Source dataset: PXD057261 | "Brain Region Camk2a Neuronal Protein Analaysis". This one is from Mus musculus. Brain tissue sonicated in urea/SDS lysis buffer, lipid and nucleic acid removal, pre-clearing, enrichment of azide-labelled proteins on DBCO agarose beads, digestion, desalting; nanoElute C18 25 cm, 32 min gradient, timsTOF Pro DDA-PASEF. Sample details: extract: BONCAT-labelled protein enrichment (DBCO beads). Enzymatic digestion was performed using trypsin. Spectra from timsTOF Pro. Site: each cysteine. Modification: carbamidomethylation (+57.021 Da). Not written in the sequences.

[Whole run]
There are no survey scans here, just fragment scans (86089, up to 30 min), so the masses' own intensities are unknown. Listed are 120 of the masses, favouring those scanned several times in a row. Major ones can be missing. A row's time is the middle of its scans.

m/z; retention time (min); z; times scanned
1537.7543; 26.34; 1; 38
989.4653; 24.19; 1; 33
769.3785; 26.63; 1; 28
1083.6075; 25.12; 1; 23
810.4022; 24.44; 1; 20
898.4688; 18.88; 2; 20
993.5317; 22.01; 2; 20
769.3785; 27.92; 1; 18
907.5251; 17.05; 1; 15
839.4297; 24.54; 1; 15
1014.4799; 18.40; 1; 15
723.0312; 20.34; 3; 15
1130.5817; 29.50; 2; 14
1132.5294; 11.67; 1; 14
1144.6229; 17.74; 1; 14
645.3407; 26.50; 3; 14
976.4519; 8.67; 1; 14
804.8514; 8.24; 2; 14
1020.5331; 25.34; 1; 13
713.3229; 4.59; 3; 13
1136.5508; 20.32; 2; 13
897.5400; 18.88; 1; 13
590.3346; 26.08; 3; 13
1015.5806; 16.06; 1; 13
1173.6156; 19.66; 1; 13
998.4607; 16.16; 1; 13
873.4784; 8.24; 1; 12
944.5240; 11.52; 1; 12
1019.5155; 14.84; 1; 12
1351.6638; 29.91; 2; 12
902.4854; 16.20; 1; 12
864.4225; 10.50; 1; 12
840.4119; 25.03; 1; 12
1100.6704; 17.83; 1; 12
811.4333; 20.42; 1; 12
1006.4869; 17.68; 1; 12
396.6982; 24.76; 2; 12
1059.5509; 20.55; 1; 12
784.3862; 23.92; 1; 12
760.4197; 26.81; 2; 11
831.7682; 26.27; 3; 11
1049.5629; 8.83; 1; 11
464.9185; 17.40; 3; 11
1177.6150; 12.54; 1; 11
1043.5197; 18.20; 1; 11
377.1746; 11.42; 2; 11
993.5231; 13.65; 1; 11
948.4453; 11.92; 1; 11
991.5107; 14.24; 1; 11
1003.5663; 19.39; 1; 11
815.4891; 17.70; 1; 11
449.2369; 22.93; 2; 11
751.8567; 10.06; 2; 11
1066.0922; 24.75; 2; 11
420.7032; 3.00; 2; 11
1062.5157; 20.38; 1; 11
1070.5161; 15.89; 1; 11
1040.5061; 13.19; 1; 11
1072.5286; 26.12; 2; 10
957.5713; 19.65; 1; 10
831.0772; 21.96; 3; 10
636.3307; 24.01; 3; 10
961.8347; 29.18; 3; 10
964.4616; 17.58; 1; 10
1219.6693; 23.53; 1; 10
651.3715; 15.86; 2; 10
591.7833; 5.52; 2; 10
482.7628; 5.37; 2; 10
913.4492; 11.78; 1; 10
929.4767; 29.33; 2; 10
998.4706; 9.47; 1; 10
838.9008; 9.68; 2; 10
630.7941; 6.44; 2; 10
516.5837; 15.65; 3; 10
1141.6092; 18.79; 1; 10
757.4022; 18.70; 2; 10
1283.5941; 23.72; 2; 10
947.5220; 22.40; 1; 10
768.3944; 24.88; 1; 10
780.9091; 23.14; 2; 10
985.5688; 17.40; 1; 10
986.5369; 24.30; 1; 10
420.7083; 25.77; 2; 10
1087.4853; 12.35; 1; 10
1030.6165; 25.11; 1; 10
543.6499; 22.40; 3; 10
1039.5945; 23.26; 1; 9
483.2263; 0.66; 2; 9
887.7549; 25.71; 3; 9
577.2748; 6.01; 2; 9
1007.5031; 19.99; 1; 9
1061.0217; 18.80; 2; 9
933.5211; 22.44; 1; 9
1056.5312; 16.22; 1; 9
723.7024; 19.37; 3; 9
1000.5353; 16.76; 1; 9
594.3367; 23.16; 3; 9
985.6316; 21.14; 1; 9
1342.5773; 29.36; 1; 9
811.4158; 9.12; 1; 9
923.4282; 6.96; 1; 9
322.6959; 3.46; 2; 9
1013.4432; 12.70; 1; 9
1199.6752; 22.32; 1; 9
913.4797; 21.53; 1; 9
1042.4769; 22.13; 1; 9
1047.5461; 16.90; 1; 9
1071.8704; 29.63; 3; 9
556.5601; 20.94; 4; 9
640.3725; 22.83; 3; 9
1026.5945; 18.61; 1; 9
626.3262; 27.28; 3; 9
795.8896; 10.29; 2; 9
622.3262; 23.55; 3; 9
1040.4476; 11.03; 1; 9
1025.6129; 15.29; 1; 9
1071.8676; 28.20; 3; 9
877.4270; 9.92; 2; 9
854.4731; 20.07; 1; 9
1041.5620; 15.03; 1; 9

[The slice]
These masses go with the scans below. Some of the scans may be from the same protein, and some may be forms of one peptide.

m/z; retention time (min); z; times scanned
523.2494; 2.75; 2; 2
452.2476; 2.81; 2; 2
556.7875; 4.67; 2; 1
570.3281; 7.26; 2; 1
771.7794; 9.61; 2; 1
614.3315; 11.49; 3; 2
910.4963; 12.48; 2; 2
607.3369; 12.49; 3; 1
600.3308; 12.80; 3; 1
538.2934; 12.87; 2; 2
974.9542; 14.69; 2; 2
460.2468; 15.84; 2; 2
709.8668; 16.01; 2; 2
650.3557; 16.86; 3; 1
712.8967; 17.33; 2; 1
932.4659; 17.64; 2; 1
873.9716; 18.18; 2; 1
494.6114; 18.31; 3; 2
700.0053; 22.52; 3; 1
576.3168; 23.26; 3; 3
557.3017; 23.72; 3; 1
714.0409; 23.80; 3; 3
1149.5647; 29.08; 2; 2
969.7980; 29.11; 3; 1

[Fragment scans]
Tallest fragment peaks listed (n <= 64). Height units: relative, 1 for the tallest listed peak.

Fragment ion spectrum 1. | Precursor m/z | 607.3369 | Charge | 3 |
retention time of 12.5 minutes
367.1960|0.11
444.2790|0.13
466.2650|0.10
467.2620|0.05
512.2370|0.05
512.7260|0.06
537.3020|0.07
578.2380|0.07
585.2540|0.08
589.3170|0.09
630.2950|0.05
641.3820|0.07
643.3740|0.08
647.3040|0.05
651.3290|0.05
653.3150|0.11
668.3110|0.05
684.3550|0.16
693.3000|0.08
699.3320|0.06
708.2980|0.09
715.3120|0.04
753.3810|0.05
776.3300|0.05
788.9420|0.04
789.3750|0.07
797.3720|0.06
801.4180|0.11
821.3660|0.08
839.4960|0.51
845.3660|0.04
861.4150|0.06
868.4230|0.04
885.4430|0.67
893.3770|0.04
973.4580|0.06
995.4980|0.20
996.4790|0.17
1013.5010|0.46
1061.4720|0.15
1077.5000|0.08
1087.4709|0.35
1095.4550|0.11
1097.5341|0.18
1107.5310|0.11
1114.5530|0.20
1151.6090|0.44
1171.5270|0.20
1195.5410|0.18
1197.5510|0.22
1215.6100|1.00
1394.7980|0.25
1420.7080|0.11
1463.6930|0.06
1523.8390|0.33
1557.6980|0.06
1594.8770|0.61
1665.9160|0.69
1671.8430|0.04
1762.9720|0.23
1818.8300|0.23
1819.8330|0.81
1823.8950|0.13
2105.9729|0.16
Peptide call: GPAAENLEAKPVQAPTVK
Confidence: high
Runners-up: n/a
From: Protein piccolo (Pclo, Q9QYX7)
What each peak is:
m/z 444.2790: y4+
m/z 589.3170: b12++
m/z 643.3740: y6+
m/z 653.3150: b7+
m/z 788.9420: y15-H2O++
m/z 839.4960: y8+
m/z 1394.7980: y13+
m/z 1523.8390: y14+
m/z 1594.8770: y15+
m/z 1665.9160: y16+
m/z 1762.9720: y17+
Probable co-eluting peptide: VTQSNFAVGYK [z=2] - y3+ 367.1960, y4+ 466.2650, y5+ 537.3020, y8+ 885.4430, y9+ 1013.5010, y10+ 1114.5530

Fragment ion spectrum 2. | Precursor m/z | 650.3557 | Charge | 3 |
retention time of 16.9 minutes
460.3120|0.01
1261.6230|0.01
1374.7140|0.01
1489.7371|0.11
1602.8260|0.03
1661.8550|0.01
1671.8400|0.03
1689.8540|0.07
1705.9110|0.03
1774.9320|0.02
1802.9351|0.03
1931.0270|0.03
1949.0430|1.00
Peptide call: SRPSSRPSSVYGLDLSIK
Confidence: fairly high
Runners-up: n/a
From: Protein piccolo (Pclo, Q9QYX7)
What each peak is:
m/z 460.3120: y4+
m/z 1261.6230: b12+
m/z 1374.7140: b13+
m/z 1489.7371: b14+
m/z 1602.8260: b15+
m/z 1661.8550: a16+
m/z 1671.8400: b16-H2O+
m/z 1689.8540: b16+
m/z 1705.9110: y16+
m/z 1774.9320: a17+
m/z 1802.9351: b17+
m/z 1949.0430: prec+

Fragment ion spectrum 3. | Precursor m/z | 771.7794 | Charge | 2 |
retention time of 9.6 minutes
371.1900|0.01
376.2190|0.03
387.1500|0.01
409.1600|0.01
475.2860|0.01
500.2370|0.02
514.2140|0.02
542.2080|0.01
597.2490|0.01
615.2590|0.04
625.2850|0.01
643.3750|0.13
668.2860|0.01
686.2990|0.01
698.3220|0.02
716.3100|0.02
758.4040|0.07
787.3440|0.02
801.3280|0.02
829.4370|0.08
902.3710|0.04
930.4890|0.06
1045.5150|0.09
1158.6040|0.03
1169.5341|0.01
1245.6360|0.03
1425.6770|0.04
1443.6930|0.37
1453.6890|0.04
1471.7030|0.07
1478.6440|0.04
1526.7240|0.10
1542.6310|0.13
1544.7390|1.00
Peptide call: TM[Oxidation]CECM[Oxidation]SCYLR
Confidence: low
Runners-up: n/a
From: Cullin-3 (Cul3, Q9JLV5), if the peptide is right
What each peak is:
m/z 698.3220: y5+

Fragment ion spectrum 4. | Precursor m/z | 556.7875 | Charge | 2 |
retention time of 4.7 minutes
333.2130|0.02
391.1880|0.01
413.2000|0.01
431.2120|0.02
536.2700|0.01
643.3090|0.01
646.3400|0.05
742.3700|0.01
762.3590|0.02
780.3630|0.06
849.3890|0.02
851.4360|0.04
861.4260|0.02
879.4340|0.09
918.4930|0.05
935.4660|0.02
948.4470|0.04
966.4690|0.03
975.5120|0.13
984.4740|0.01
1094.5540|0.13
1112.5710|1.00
Peptide call: HGGSKPTDVSK
Confidence: high
Runners-up: n/a
From: Protein piccolo (Pclo, Q9QYX7)
What each peak is:
m/z 333.2130: y3+
m/z 431.2120: y4-NH3+
m/z 646.3400: y6+
m/z 762.3590: b8-H2O+
m/z 780.3630: b8+
m/z 851.4360: a9+
m/z 861.4260: b9-H2O+
m/z 879.4340: b9+
m/z 918.4930: y9+
m/z 948.4470: b10-H2O+
m/z 966.4690: b10+
m/z 975.5120: y10+
m/z 1112.5710: prec+

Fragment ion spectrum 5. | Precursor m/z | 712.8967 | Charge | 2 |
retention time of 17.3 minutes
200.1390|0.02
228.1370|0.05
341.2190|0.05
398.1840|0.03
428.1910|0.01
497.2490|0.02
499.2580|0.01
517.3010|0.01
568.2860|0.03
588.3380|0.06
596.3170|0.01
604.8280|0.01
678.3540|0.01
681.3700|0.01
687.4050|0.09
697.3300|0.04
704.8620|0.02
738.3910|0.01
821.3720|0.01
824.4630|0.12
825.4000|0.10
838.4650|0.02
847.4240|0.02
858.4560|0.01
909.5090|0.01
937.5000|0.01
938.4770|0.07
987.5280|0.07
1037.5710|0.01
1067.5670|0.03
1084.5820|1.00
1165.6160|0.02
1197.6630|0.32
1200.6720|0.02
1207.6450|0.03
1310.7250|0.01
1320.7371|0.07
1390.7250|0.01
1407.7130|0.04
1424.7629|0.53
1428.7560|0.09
Peptide call: NIIPYHVAEQLK
Confidence: high
Runners-up: n/a
From: Adenylate cyclase type 9 (Adcy9, P51830)
What each peak is:
m/z 200.1390: a2+
m/z 228.1370: b2+
m/z 341.2190: b3+
m/z 398.1840: internal-PYH
m/z 497.2490: internal-PYHV
m/z 517.3010: y4+
m/z 568.2860: internal-PYHVA
m/z 588.3380: y5+
m/z 687.4050: y6+
m/z 697.3300: internal-PYHVAE
m/z 738.3910: b6+
m/z 824.4630: y7+
m/z 987.5280: y8+
m/z 1067.5670: y9-NH3+
m/z 1084.5820: y9+
m/z 1165.6160: b10+
m/z 1197.6630: y10+

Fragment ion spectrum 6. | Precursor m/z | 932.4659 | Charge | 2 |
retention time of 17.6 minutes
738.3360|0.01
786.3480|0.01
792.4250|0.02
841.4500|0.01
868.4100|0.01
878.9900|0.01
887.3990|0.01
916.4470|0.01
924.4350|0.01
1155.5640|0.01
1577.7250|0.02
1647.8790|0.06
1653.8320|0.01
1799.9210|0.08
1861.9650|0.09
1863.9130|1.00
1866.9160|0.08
Peptide call: TDAHFVDVIKEDSLM[Oxidation]K
Confidence: low
Runners-up: n/a
From: Adenylate cyclase type 9 (Adcy9, P51830), if the peptide is right
What each peak is:
m/z 738.3360: y6+
m/z 786.3480: b7+
m/z 1863.9130: prec+

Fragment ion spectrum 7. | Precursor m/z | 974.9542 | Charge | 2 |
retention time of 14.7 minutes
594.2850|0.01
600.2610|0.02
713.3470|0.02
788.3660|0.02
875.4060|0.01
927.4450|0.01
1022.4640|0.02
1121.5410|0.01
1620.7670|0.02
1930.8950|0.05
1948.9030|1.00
Peptide call: AQEAEALDVSFGHSSSSAR
Confidence: fairly high
Runners-up: n/a
From: Protein piccolo (Pclo, Q9QYX7)
What each peak is:
m/z 594.2850: y6+
m/z 600.2610: b6+
m/z 713.3470: b7+
m/z 788.3660: y8+
m/z 875.4060: y17++
m/z 927.4450: b9+
m/z 1022.4640: y10+
m/z 1121.5410: y11+
m/z 1620.7670: y16+
m/z 1948.9030: prec+

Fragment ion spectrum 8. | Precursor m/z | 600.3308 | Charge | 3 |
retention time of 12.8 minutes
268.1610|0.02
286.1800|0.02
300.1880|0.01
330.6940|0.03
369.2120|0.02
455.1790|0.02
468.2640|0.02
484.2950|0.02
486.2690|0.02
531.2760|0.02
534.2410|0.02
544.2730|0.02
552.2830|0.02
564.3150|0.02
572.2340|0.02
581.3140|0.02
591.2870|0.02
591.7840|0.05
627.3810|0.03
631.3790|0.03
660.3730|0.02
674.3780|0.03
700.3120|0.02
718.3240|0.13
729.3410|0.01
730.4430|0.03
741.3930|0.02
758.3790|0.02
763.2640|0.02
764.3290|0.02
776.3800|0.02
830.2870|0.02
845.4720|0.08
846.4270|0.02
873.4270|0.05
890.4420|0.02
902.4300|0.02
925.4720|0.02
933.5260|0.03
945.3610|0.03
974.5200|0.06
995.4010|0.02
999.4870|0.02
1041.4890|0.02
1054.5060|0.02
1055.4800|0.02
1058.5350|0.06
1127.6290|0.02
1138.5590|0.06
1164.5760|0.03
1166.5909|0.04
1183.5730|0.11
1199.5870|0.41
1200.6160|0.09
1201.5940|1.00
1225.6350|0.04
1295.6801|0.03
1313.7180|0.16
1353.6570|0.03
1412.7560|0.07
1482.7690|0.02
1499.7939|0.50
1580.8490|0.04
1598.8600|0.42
Peptide call: SLVSVLPEKKPSEEEK
Confidence: high
Runners-up: n/a
From: Protein piccolo (Pclo, Q9QYX7)
What each peak is:
m/z 300.1880: b3+
m/z 369.2120: b4-H2O+
m/z 534.2410: y4+
m/z 552.2830: y9++
m/z 700.3120: y6-H2O+
m/z 718.3240: y6+
m/z 741.3930: y13-H2O++
m/z 846.4270: y7+
m/z 974.5200: y8+
m/z 1183.5730: y10-NH3+
m/z 1200.6160: y10+
m/z 1295.6801: y11-H2O+
m/z 1313.7180: y11+
m/z 1412.7560: y12+
m/z 1482.7690: y13-NH3+
m/z 1499.7939: y13+
m/z 1580.8490: y14-H2O+
m/z 1598.8600: y14+

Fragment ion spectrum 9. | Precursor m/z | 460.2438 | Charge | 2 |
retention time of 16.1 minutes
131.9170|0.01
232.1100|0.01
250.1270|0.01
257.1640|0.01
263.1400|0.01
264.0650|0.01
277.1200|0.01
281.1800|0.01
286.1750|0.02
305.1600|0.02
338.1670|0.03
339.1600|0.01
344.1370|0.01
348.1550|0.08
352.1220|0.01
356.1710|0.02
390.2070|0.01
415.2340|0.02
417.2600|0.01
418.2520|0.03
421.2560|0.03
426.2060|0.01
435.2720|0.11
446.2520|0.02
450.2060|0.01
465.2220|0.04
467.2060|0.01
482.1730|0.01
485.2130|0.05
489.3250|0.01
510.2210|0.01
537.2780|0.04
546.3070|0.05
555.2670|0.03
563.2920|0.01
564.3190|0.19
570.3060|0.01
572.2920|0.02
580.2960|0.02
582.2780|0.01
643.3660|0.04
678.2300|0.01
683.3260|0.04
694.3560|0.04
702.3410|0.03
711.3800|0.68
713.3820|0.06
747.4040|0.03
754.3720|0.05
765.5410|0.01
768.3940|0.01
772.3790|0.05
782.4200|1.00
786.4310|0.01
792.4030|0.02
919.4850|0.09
Peptide call: HAFEIFR
Confidence: high
Runners-up: n/a
From: Cullin-3 (Cul3, Q9JLV5)
What each peak is:
m/z 277.1200: internal-FE
m/z 305.1600: y2-NH3+
m/z 348.1550: internal-AFE
m/z 356.1710: b3+
m/z 417.2600: y3-H2O+
m/z 435.2720: y3+
m/z 467.2060: b4-H2O+
m/z 485.2130: b4+
m/z 546.3070: y4-H2O+
m/z 564.3190: y4+
m/z 694.3560: y5-NH3+
m/z 711.3800: y5+
m/z 782.4200: y6+

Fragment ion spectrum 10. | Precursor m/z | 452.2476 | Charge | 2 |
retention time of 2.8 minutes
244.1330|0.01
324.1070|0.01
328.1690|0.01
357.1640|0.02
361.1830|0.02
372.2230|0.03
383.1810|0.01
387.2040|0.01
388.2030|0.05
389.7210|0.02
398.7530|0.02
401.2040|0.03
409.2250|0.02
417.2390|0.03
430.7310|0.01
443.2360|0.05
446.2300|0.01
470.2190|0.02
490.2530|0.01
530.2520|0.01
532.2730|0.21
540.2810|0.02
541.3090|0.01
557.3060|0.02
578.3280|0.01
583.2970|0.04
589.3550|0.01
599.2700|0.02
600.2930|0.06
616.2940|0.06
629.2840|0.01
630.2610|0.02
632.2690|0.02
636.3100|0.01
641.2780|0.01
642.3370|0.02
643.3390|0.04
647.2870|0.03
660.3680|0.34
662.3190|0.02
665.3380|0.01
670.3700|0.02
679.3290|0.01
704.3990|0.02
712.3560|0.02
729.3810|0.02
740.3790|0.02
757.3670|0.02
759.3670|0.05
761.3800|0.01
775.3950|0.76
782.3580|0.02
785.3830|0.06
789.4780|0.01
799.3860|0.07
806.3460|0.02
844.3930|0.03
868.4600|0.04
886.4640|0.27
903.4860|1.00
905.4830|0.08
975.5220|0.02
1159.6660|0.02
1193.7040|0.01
Peptide call: KDKDELR
Confidence: high
Runners-up: n/a
From: Protein piccolo (Pclo, Q9QYX7)
What each peak is:
m/z 244.1330: b2+
m/z 372.2230: b3+
m/z 388.2030: y6++
m/z 417.2390: y3+
m/z 443.2360: prec-H2O++
m/z 470.2190: b4-NH3+
m/z 532.2730: y4+
m/z 599.2700: b5-NH3+
m/z 616.2940: b5+
m/z 643.3390: y5-NH3+
m/z 660.3680: y5+
m/z 712.3560: b6-NH3+
m/z 729.3810: b6+
m/z 775.3950: y6+
m/z 903.4860: prec+

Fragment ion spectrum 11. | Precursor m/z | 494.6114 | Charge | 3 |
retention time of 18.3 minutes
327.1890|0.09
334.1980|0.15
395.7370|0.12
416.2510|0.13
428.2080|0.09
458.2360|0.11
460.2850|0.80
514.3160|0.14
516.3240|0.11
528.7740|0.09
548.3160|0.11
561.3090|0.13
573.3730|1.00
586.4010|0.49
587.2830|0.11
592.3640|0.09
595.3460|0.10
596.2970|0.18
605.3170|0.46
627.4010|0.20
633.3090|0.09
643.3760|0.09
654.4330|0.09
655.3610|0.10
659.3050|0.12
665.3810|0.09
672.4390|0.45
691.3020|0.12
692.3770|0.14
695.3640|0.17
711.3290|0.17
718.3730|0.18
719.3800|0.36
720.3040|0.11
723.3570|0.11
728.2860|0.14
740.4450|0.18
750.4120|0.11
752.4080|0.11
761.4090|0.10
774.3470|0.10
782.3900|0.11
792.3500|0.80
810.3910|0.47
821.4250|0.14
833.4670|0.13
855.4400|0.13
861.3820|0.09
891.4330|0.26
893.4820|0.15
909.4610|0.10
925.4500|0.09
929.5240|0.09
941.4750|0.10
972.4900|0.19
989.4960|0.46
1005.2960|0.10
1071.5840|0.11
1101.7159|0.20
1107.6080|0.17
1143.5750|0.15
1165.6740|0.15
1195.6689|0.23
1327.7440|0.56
Peptide call: GPLREPCVLTLAR
Confidence: fairly high
Runners-up: n/a
From: Inositol polyphosphate 5-phosphatase OCRL (Ocrl, Q6NVF0)
What each peak is:
m/z 460.2850: y4+
m/z 573.3730: y5+
m/z 654.4330: y6-H2O+
m/z 672.4390: y6+
m/z 810.3910: b7+
m/z 909.4610: b8+
m/z 929.5240: y8+
m/z 1327.7440: y11+

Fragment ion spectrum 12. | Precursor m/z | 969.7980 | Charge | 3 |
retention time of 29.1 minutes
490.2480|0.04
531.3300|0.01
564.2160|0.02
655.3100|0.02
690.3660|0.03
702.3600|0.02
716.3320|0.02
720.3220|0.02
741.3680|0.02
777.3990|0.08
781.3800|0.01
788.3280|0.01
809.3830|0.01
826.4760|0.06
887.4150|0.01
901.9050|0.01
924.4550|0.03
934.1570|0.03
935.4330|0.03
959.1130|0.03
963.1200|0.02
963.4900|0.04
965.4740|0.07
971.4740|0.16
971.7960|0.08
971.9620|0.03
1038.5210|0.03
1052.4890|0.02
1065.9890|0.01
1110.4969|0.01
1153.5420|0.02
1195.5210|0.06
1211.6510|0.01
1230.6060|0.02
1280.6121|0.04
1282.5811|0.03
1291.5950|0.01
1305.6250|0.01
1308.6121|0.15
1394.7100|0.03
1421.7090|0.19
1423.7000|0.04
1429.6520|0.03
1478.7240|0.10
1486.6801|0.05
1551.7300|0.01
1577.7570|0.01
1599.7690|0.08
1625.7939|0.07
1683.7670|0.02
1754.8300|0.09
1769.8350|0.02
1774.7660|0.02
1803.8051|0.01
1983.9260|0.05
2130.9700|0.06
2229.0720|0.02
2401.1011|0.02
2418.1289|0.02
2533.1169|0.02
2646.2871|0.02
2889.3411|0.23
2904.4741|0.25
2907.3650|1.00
Peptide call: LDTM[Oxidation]DKPAYSGLLGFEDNFSSLDLDK
Confidence: high
Runners-up: n/a
From: Inositol polyphosphate 5-phosphatase OCRL (Ocrl, Q6NVF0)
What each peak is:
m/z 490.2480: y4+
m/z 690.3660: y6+
m/z 702.3600: b13-H2O++
m/z 720.3220: b6+
m/z 777.3990: y7+
m/z 924.4550: y8+
m/z 935.4330: b17++
m/z 1038.5210: y9+
m/z 1065.9890: b19++
m/z 1153.5420: y10+
m/z 1195.5210: b11+
m/z 1280.6121: y23-H2O++
m/z 1282.5811: y11+
m/z 1291.5950: b12-NH3+
m/z 1308.6121: b12+
m/z 1421.7090: b13+
m/z 1429.6520: y12+
m/z 1478.7240: b14+
m/z 1486.6801: y13+
m/z 1599.7690: y14+
m/z 1625.7939: b15+
m/z 1754.8300: b16+
m/z 1769.8350: y16+
m/z 1983.9260: b18+
m/z 2130.9700: b19+
m/z 2401.1011: b22-NH3+
m/z 2418.1289: b22+
m/z 2533.1169: b23+
m/z 2907.3650: prec+

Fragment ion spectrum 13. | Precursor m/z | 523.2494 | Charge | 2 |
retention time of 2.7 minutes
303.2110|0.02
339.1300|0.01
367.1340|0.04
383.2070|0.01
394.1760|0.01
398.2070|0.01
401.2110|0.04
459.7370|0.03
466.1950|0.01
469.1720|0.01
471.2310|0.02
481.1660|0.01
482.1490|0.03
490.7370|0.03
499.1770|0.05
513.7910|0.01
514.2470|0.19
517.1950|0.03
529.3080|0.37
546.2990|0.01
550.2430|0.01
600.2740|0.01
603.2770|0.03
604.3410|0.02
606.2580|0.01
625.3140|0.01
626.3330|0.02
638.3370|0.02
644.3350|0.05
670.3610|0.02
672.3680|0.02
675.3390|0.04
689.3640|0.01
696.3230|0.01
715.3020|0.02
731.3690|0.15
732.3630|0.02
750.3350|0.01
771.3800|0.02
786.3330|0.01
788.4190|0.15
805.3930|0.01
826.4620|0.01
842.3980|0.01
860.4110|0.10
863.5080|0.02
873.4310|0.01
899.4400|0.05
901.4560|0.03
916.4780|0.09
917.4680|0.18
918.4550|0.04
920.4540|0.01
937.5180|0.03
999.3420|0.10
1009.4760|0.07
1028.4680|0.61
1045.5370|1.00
Peptide call: QGESDPERK
Confidence: high
Runners-up: n/a
From: Cullin-3 (Cul3, Q9JLV5)
What each peak is:
m/z 303.2110: y2+
m/z 499.1770: b5-H2O+
m/z 514.2470: prec-H2O++
m/z 517.1950: b5+
m/z 529.3080: y4+
m/z 626.3330: y5-H2O+
m/z 644.3350: y5+
m/z 731.3690: y6+
m/z 842.3980: y7-H2O+
m/z 860.4110: y7+

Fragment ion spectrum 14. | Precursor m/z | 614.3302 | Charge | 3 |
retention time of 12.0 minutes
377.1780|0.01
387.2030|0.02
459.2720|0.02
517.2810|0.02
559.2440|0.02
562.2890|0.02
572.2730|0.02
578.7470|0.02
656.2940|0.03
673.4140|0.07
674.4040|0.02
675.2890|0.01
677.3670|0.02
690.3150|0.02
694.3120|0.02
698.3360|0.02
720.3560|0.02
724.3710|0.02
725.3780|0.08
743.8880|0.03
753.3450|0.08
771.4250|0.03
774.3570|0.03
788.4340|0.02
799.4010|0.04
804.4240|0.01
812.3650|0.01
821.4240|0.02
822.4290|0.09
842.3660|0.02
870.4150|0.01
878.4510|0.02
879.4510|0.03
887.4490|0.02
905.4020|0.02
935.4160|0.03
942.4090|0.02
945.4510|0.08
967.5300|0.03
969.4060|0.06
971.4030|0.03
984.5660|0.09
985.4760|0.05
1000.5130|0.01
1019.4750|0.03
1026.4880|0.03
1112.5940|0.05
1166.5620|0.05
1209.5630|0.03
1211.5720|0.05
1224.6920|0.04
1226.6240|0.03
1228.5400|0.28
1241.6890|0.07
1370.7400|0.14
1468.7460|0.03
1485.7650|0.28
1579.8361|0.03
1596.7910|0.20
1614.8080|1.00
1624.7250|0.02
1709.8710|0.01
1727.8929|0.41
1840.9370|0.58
Peptide call: IIEDEEKPVDLTAGRR
Confidence: high
Runners-up: n/a
From: Protein piccolo (Pclo, Q9QYX7)
What each peak is:
m/z 459.2720: y4+
m/z 673.4140: y6+
m/z 677.3670: y12-NH3++
m/z 771.4250: y7-NH3+
m/z 788.4340: y7+
m/z 799.4010: y14-NH3++
m/z 967.5300: y9-NH3+
m/z 984.5660: y9+
m/z 1224.6920: y11-NH3+
m/z 1241.6890: y11+
m/z 1370.7400: y12+
m/z 1468.7460: y13-NH3+
m/z 1485.7650: y13+
m/z 1596.7910: y14-H2O+
m/z 1614.8080: y14+
m/z 1709.8710: y15-H2O+
m/z 1727.8929: y15+

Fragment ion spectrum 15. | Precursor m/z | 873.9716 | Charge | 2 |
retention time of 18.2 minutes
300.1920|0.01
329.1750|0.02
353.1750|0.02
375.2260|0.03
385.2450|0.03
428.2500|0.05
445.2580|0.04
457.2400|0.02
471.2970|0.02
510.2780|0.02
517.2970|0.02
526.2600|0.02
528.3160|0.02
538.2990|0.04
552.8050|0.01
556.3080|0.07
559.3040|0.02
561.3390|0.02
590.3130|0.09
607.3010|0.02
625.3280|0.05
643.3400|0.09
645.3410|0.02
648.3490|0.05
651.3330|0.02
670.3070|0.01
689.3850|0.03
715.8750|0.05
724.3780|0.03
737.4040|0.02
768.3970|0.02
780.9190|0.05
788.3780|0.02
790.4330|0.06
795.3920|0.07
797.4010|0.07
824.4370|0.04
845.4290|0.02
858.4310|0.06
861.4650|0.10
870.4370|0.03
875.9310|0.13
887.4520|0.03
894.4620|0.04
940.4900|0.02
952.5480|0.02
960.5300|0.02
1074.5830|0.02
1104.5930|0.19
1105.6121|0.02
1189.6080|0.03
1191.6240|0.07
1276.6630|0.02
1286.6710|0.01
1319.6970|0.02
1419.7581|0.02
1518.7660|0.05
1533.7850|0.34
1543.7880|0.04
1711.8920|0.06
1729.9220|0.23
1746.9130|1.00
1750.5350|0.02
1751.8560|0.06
Peptide call: VSLQQSPLVM[Oxidation]SSVVEK
Confidence: high
Runners-up: n/a
From: Protein piccolo (Pclo, Q9QYX7)
What each peak is:
m/z 300.1920: b3+
m/z 375.2260: y3+
m/z 428.2500: b4+
m/z 457.2400: internal-SLQQ
m/z 528.3160: a5+
m/z 538.2990: b5-H2O+
m/z 552.8050: y10++
m/z 556.3080: b5+
m/z 625.3280: b6-H2O+
m/z 643.3400: b6+
m/z 648.3490: y6+
m/z 651.3330: y12-H2O++
m/z 724.3780: y13++
m/z 780.9190: y14++
m/z 795.3920: y7+
m/z 824.4370: y15++
m/z 894.4620: y8+
m/z 952.5480: b9+
m/z 1104.5930: y10+
m/z 1191.6240: y11+
m/z 1319.6970: y12+
m/z 1543.7880: y14-NH3+

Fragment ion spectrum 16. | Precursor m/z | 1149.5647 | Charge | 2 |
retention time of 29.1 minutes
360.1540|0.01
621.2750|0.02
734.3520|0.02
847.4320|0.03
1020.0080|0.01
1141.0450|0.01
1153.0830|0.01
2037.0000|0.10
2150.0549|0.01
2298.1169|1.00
Peptide call: FNPFDLISDSEAVQEETTKK
Confidence: low
Runners-up: n/a
From: Protein piccolo (Pclo, Q9QYX7), if the peptide is right
What each peak is:
m/z 621.2750: b5+
m/z 734.3520: b6+
m/z 847.4320: b7+
m/z 1141.0450: prec-NH3++
m/z 2037.0000: y18+
m/z 2298.1169: prec+

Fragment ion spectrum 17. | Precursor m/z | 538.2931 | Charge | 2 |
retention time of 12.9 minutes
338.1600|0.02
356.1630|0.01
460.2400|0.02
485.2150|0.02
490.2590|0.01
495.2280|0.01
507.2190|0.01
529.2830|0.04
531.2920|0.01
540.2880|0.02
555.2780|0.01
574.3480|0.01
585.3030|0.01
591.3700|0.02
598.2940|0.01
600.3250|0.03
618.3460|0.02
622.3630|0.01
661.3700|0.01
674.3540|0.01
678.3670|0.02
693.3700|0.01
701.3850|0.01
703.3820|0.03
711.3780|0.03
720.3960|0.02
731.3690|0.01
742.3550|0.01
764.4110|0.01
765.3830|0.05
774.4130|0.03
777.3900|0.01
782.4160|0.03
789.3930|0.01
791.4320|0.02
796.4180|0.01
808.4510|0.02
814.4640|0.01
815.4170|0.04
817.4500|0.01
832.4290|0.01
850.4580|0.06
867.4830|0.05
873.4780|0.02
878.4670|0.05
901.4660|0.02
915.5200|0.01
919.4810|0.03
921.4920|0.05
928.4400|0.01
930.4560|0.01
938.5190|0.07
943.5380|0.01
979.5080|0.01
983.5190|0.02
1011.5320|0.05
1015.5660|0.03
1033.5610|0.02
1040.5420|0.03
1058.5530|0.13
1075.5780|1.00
Relative to scan 9, this peptide measures about 156.10 Da heavier. Shared peaks include scan 9's b4+. Shifted by that mass: that scan's y3+ to 591.3700 (y4+ here), y5+ to 867.4830 (y6+ here), y6+ to 938.5190 (y7+ here).
Peptide call: HAFEIFRR
Confidence: high
Runners-up: n/a
From: Cullin-3 (Cul3, Q9JLV5)
What each peak is:
m/z 338.1600: b3-H2O+
m/z 485.2150: b4+
m/z 529.2830: prec-H2O++
m/z 574.3480: y4-NH3+
m/z 591.3700: y4+
m/z 598.2940: b5+
m/z 703.3820: y5-NH3+
m/z 850.4580: y6-NH3+
m/z 867.4830: y6+
m/z 901.4660: b7+
m/z 921.4920: y7-NH3+
m/z 938.5190: y7+
m/z 1075.5780: prec+

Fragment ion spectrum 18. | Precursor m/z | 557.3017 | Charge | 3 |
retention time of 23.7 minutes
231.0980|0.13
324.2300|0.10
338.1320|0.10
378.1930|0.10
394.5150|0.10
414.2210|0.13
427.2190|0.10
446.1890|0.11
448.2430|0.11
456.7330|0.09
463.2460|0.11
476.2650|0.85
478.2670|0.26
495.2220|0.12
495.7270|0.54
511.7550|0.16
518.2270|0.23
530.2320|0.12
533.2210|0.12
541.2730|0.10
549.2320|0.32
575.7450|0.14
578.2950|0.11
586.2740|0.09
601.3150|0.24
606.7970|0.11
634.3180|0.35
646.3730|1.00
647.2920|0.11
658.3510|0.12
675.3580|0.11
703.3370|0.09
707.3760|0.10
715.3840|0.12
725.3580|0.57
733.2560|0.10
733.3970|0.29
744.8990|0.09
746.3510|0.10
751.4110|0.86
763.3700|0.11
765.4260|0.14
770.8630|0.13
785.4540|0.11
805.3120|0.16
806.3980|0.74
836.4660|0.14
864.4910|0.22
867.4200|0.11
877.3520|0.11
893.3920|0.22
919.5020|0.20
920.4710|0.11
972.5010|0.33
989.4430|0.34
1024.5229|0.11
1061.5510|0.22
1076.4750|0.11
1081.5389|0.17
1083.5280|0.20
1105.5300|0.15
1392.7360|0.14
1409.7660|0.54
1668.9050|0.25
Peptide call: VGVHTGTVLCGILGMR
Confidence: fairly high
Runners-up: n/a
From: Adenylate cyclase type 9 (Adcy9, P51830)
What each peak is:
m/z 476.2650: y4+
m/z 541.2730: b11++
m/z 646.3730: y6+
m/z 733.3970: b8-H2O+
m/z 751.4110: b8+
m/z 806.3980: y7+
m/z 864.4910: b9+
m/z 919.5020: y8+
m/z 1024.5229: b10+
m/z 1081.5389: b11+

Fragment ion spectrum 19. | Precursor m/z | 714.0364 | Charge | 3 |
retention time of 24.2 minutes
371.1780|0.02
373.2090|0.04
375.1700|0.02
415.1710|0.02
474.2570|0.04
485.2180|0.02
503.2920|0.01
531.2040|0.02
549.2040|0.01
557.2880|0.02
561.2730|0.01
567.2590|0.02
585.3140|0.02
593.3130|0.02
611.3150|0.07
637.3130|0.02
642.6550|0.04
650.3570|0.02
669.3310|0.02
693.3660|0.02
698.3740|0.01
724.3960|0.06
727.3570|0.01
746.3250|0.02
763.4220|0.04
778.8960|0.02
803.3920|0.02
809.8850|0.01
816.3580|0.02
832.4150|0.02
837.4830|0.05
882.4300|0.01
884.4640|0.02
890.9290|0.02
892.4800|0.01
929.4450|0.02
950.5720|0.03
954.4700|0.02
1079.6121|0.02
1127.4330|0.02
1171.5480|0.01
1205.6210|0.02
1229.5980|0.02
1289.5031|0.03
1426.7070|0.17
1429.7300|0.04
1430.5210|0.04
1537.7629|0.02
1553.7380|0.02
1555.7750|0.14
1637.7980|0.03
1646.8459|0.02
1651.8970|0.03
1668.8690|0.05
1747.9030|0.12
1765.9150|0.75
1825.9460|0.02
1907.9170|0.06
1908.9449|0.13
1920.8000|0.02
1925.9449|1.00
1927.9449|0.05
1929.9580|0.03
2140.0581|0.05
Peptide call: TICPLCNTTELLLHTPEK
Confidence: high
Runners-up: n/a
From: Protein piccolo (Pclo, Q9QYX7)
What each peak is:
m/z 371.1780: internal-ICP
m/z 373.2090: y3+
m/z 375.1700: b3+
m/z 474.2570: y4+
m/z 485.2180: internal-PLCN
m/z 531.2040: internal-CPLC
m/z 585.3140: b5+
m/z 611.3150: y5+
m/z 642.6550: y16+++
m/z 698.3740: y12++
m/z 724.3960: y6+
m/z 837.4830: y7+
m/z 950.5720: y8+
m/z 954.4700: y16-H2O++
m/z 1079.6121: y9+
m/z 1537.7629: y13-H2O+
m/z 1555.7750: y13+
m/z 1668.8690: y14+
m/z 1747.9030: y15-H2O+
m/z 1765.9150: y15+
m/z 1907.9170: y16-H2O+
m/z 1925.9449: y16+

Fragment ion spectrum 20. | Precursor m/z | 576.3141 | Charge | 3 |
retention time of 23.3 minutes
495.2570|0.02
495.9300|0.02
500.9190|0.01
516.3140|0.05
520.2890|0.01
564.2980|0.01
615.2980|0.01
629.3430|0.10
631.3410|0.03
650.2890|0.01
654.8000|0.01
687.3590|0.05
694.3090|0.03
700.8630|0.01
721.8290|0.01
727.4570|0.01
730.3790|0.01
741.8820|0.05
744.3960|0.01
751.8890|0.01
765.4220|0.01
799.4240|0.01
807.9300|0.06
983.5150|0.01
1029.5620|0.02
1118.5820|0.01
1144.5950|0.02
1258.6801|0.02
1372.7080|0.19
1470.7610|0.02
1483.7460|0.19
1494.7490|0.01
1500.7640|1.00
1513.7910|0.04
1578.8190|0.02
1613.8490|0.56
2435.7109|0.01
Peptide call: ILQDIDRELDLVER
Confidence: high
Runners-up: n/a
From: Protein piccolo (Pclo, Q9QYX7)
What each peak is:
m/z 516.3140: y4+
m/z 629.3430: y10++
m/z 631.3410: y5+
m/z 741.8820: y12-H2O++
m/z 983.5150: b8+
m/z 1029.5620: y8+
m/z 1144.5950: y9+
m/z 1372.7080: y11+
m/z 1483.7460: y12-NH3+
m/z 1500.7640: y12+
m/z 1613.8490: y13+

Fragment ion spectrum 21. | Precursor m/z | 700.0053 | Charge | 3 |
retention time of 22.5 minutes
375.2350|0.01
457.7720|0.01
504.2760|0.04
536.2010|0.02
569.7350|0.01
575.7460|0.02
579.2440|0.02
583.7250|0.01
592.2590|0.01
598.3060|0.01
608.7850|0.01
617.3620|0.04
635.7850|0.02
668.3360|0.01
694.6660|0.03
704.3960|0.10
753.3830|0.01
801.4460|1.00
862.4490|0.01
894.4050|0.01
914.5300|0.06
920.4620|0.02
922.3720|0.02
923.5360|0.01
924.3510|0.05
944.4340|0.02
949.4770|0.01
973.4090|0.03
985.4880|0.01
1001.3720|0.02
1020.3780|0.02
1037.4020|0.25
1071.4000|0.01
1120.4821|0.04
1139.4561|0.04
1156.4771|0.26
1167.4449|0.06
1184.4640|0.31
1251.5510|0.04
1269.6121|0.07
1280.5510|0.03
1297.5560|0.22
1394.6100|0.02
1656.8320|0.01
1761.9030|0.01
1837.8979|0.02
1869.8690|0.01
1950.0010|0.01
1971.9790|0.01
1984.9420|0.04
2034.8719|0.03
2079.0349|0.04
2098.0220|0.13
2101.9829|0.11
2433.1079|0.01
Peptide call: IM[Oxidation]DRM[Oxidation]ENDFLPSLELSR
Confidence: high
Runners-up: n/a
From: Inositol polyphosphate 5-phosphatase OCRL (Ocrl, Q6NVF0)
What each peak is:
m/z 375.2350: y3+
m/z 457.7720: y8++
m/z 504.2760: y4+
m/z 583.7250: b9-H2O++
m/z 617.3620: y5+
m/z 704.3960: y6+
m/z 801.4460: y7+
m/z 914.5300: y8+
m/z 922.3720: b7+
m/z 973.4090: b8-CH4SO+
m/z 1020.3780: b8-NH3+
m/z 1037.4020: b8+
m/z 1156.4771: a9+
m/z 1167.4449: b9-NH3+
m/z 1184.4640: b9+
m/z 1297.5560: b10+
m/z 1394.6100: b11+
m/z 1837.8979: y15+

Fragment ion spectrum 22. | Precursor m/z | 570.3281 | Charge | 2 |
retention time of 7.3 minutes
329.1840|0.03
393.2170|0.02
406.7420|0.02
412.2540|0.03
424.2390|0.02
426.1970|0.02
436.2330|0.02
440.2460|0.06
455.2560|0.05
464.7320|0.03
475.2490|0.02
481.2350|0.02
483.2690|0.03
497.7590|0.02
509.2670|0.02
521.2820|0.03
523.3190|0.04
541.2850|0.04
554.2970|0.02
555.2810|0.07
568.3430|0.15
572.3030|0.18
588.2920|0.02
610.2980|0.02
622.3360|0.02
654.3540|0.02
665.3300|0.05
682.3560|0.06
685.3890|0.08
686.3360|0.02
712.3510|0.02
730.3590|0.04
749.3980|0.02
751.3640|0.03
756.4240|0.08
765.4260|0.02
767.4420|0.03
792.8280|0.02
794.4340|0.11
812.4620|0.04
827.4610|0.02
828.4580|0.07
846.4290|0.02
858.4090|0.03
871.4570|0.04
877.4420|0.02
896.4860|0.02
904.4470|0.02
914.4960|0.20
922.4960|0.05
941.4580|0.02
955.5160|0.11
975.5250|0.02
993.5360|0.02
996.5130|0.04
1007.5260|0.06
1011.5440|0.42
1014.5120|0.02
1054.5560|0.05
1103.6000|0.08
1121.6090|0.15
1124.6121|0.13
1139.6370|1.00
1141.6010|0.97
Peptide call: KPSAALPEQAK
Confidence: high
Runners-up: n/a
From: Protein piccolo (Pclo, Q9QYX7)
What each peak is:
m/z 329.1840: y3-NH3+
m/z 426.1970: internal-PEQA
m/z 440.2460: internal-PSAAL
m/z 455.2560: b5+
m/z 475.2490: y4+
m/z 497.7590: y10-NH3++
m/z 554.2970: y5-H2O+
m/z 555.2810: y5-NH3+
m/z 568.3430: b6+
m/z 572.3030: y5+
m/z 685.3890: y6+
m/z 756.4240: y7+
m/z 794.4340: b8+
m/z 827.4610: y8+
m/z 896.4860: y9-H2O+
m/z 914.4960: y9+
m/z 922.4960: b9+
m/z 975.5250: b10-H2O+
m/z 993.5360: b10+
m/z 1011.5440: y10+
m/z 1139.6370: prec+

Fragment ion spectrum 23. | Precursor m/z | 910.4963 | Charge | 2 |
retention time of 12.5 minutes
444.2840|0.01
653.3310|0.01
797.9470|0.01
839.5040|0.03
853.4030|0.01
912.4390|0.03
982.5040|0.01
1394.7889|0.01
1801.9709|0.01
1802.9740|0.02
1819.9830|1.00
The same neutral mass as scan 1, in a different charge state and at about the same time. The peaks in common include scan 1's b7+, y4+, y8+ and y13+.
Peptide call: GPAAENLEAKPVQAPTVK
Confidence: fairly high
Runners-up: n/a
From: Protein piccolo (Pclo, Q9QYX7)
What each peak is:
m/z 444.2840: y4+
m/z 653.3310: b7+
m/z 797.9470: y15++
m/z 839.5040: y8+
m/z 853.4030: b9+
m/z 1394.7889: y13+

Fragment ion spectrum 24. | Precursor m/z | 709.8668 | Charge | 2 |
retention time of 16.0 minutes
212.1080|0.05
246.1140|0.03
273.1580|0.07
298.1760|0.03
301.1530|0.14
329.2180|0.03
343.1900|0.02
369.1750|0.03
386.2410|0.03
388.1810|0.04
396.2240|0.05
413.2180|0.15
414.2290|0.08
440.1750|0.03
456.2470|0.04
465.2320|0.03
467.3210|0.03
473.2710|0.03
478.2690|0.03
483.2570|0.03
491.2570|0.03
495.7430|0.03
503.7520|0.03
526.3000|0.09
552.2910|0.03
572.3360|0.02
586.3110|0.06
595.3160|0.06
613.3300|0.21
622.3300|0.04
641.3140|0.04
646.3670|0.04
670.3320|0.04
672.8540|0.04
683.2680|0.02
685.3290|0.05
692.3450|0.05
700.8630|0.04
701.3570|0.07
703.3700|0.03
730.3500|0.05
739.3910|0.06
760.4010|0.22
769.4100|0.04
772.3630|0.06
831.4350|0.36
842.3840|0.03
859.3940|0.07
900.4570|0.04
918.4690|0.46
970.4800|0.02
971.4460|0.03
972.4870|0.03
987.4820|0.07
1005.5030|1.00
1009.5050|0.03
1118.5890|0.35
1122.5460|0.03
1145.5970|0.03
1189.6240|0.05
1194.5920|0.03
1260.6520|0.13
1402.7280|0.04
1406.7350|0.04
Peptide call: GTAALSSAFSLHEK
Confidence: high
Runners-up: n/a
From: Protein piccolo (Pclo, Q9QYX7)
What each peak is:
m/z 273.1580: a4+
m/z 301.1530: b4+
m/z 396.2240: b5-H2O+
m/z 413.2180: y3+
m/z 483.2570: b6-H2O+
m/z 526.3000: y4+
m/z 586.3110: y11-H2O++
m/z 595.3160: y11++
m/z 613.3300: y5+
m/z 700.8630: prec-H2O++
m/z 701.3570: prec-NH3++
m/z 760.4010: y6+
m/z 831.4350: y7+
m/z 900.4570: y8-H2O+
m/z 918.4690: y8+
m/z 987.4820: y9-H2O+
m/z 1005.5030: y9+
m/z 1118.5890: y10+
m/z 1189.6240: y11+
m/z 1260.6520: y12+

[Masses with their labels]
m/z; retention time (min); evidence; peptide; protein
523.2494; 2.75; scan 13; QGESDPERK; Cul3
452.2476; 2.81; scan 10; KDKDELR; Pclo
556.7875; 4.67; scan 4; HGGSKPTDVSK; Pclo
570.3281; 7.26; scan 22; KPSAALPEQAK; Pclo
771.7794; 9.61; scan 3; TM[Oxidation]CECM[Oxidation]SCYLR (uncertain); Cul3, if the peptide is right
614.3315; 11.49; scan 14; IIEDEEKPVDLTAGRR; Pclo
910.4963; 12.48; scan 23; GPAAENLEAKPVQAPTVK; Pclo
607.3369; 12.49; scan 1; GPAAENLEAKPVQAPTVK; Pclo
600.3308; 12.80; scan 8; SLVSVLPEKKPSEEEK; Pclo
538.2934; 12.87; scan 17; HAFEIFRR; Cul3
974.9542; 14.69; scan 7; AQEAEALDVSFGHSSSSAR; Pclo
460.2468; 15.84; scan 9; HAFEIFR; Cul3
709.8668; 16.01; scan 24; GTAALSSAFSLHEK; Pclo
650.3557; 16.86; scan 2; SRPSSRPSSVYGLDLSIK; Pclo
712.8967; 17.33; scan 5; NIIPYHVAEQLK; Adcy9
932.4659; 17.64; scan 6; TDAHFVDVIKEDSLM[Oxidation]K (uncertain); Adcy9, if the peptide is right
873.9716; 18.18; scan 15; VSLQQSPLVM[Oxidation]SSVVEK; Pclo
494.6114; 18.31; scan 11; GPLREPCVLTLAR; Ocrl
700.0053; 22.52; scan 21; IM[Oxidation]DRM[Oxidation]ENDFLPSLELSR; Ocrl
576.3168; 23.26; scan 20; ILQDIDRELDLVER; Pclo
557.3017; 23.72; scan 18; VGVHTGTVLCGILGMR; Adcy9
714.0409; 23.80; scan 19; TICPLCNTTELLLHTPEK; Pclo
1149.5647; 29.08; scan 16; FNPFDLISDSEAVQEETTKK (uncertain); Pclo, if the peptide is right
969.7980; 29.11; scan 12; LDTM[Oxidation]DKPAYSGLLGFEDNFSSLDLDK; Ocrl

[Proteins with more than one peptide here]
- Scans 1, 2, 4, 7, 8, 10, 14, 15, 19, 20, 22, 23 and 24: 12 peptides of Protein piccolo (Pclo, Q9QYX7). These scans cover residues 530-547, 679-689, 940-957, 1138-1153, 1744-1750, 2851-2866, 3690-3703, 3986-3999, 4217-4234, 4246-4264, 4559-4574 and 4606-4616 of its 5068 residues. Scan 16 may belong here too.
- Scans 5 and 18: 2 peptides of Adenylate cyclase type 9 (Adcy9, P51830). These scans cover residues 488-503 and 1034-1045 of its 1353 residues. Scan 6 may belong here too.
- Scans 9, 13 and 17: 3 peptides of Cullin-3 (Cul3, Q9JLV5). These scans cover residues 530-537 and 681-689 of its 768 residues. Scan 3 may belong here too.
- Scans 11, 12 and 21: 3 peptides of Inositol polyphosphate 5-phosphatase OCRL (Ocrl, Q6NVF0). These scans cover residues 22-34, 136-161 and 552-568 of its 900 residues.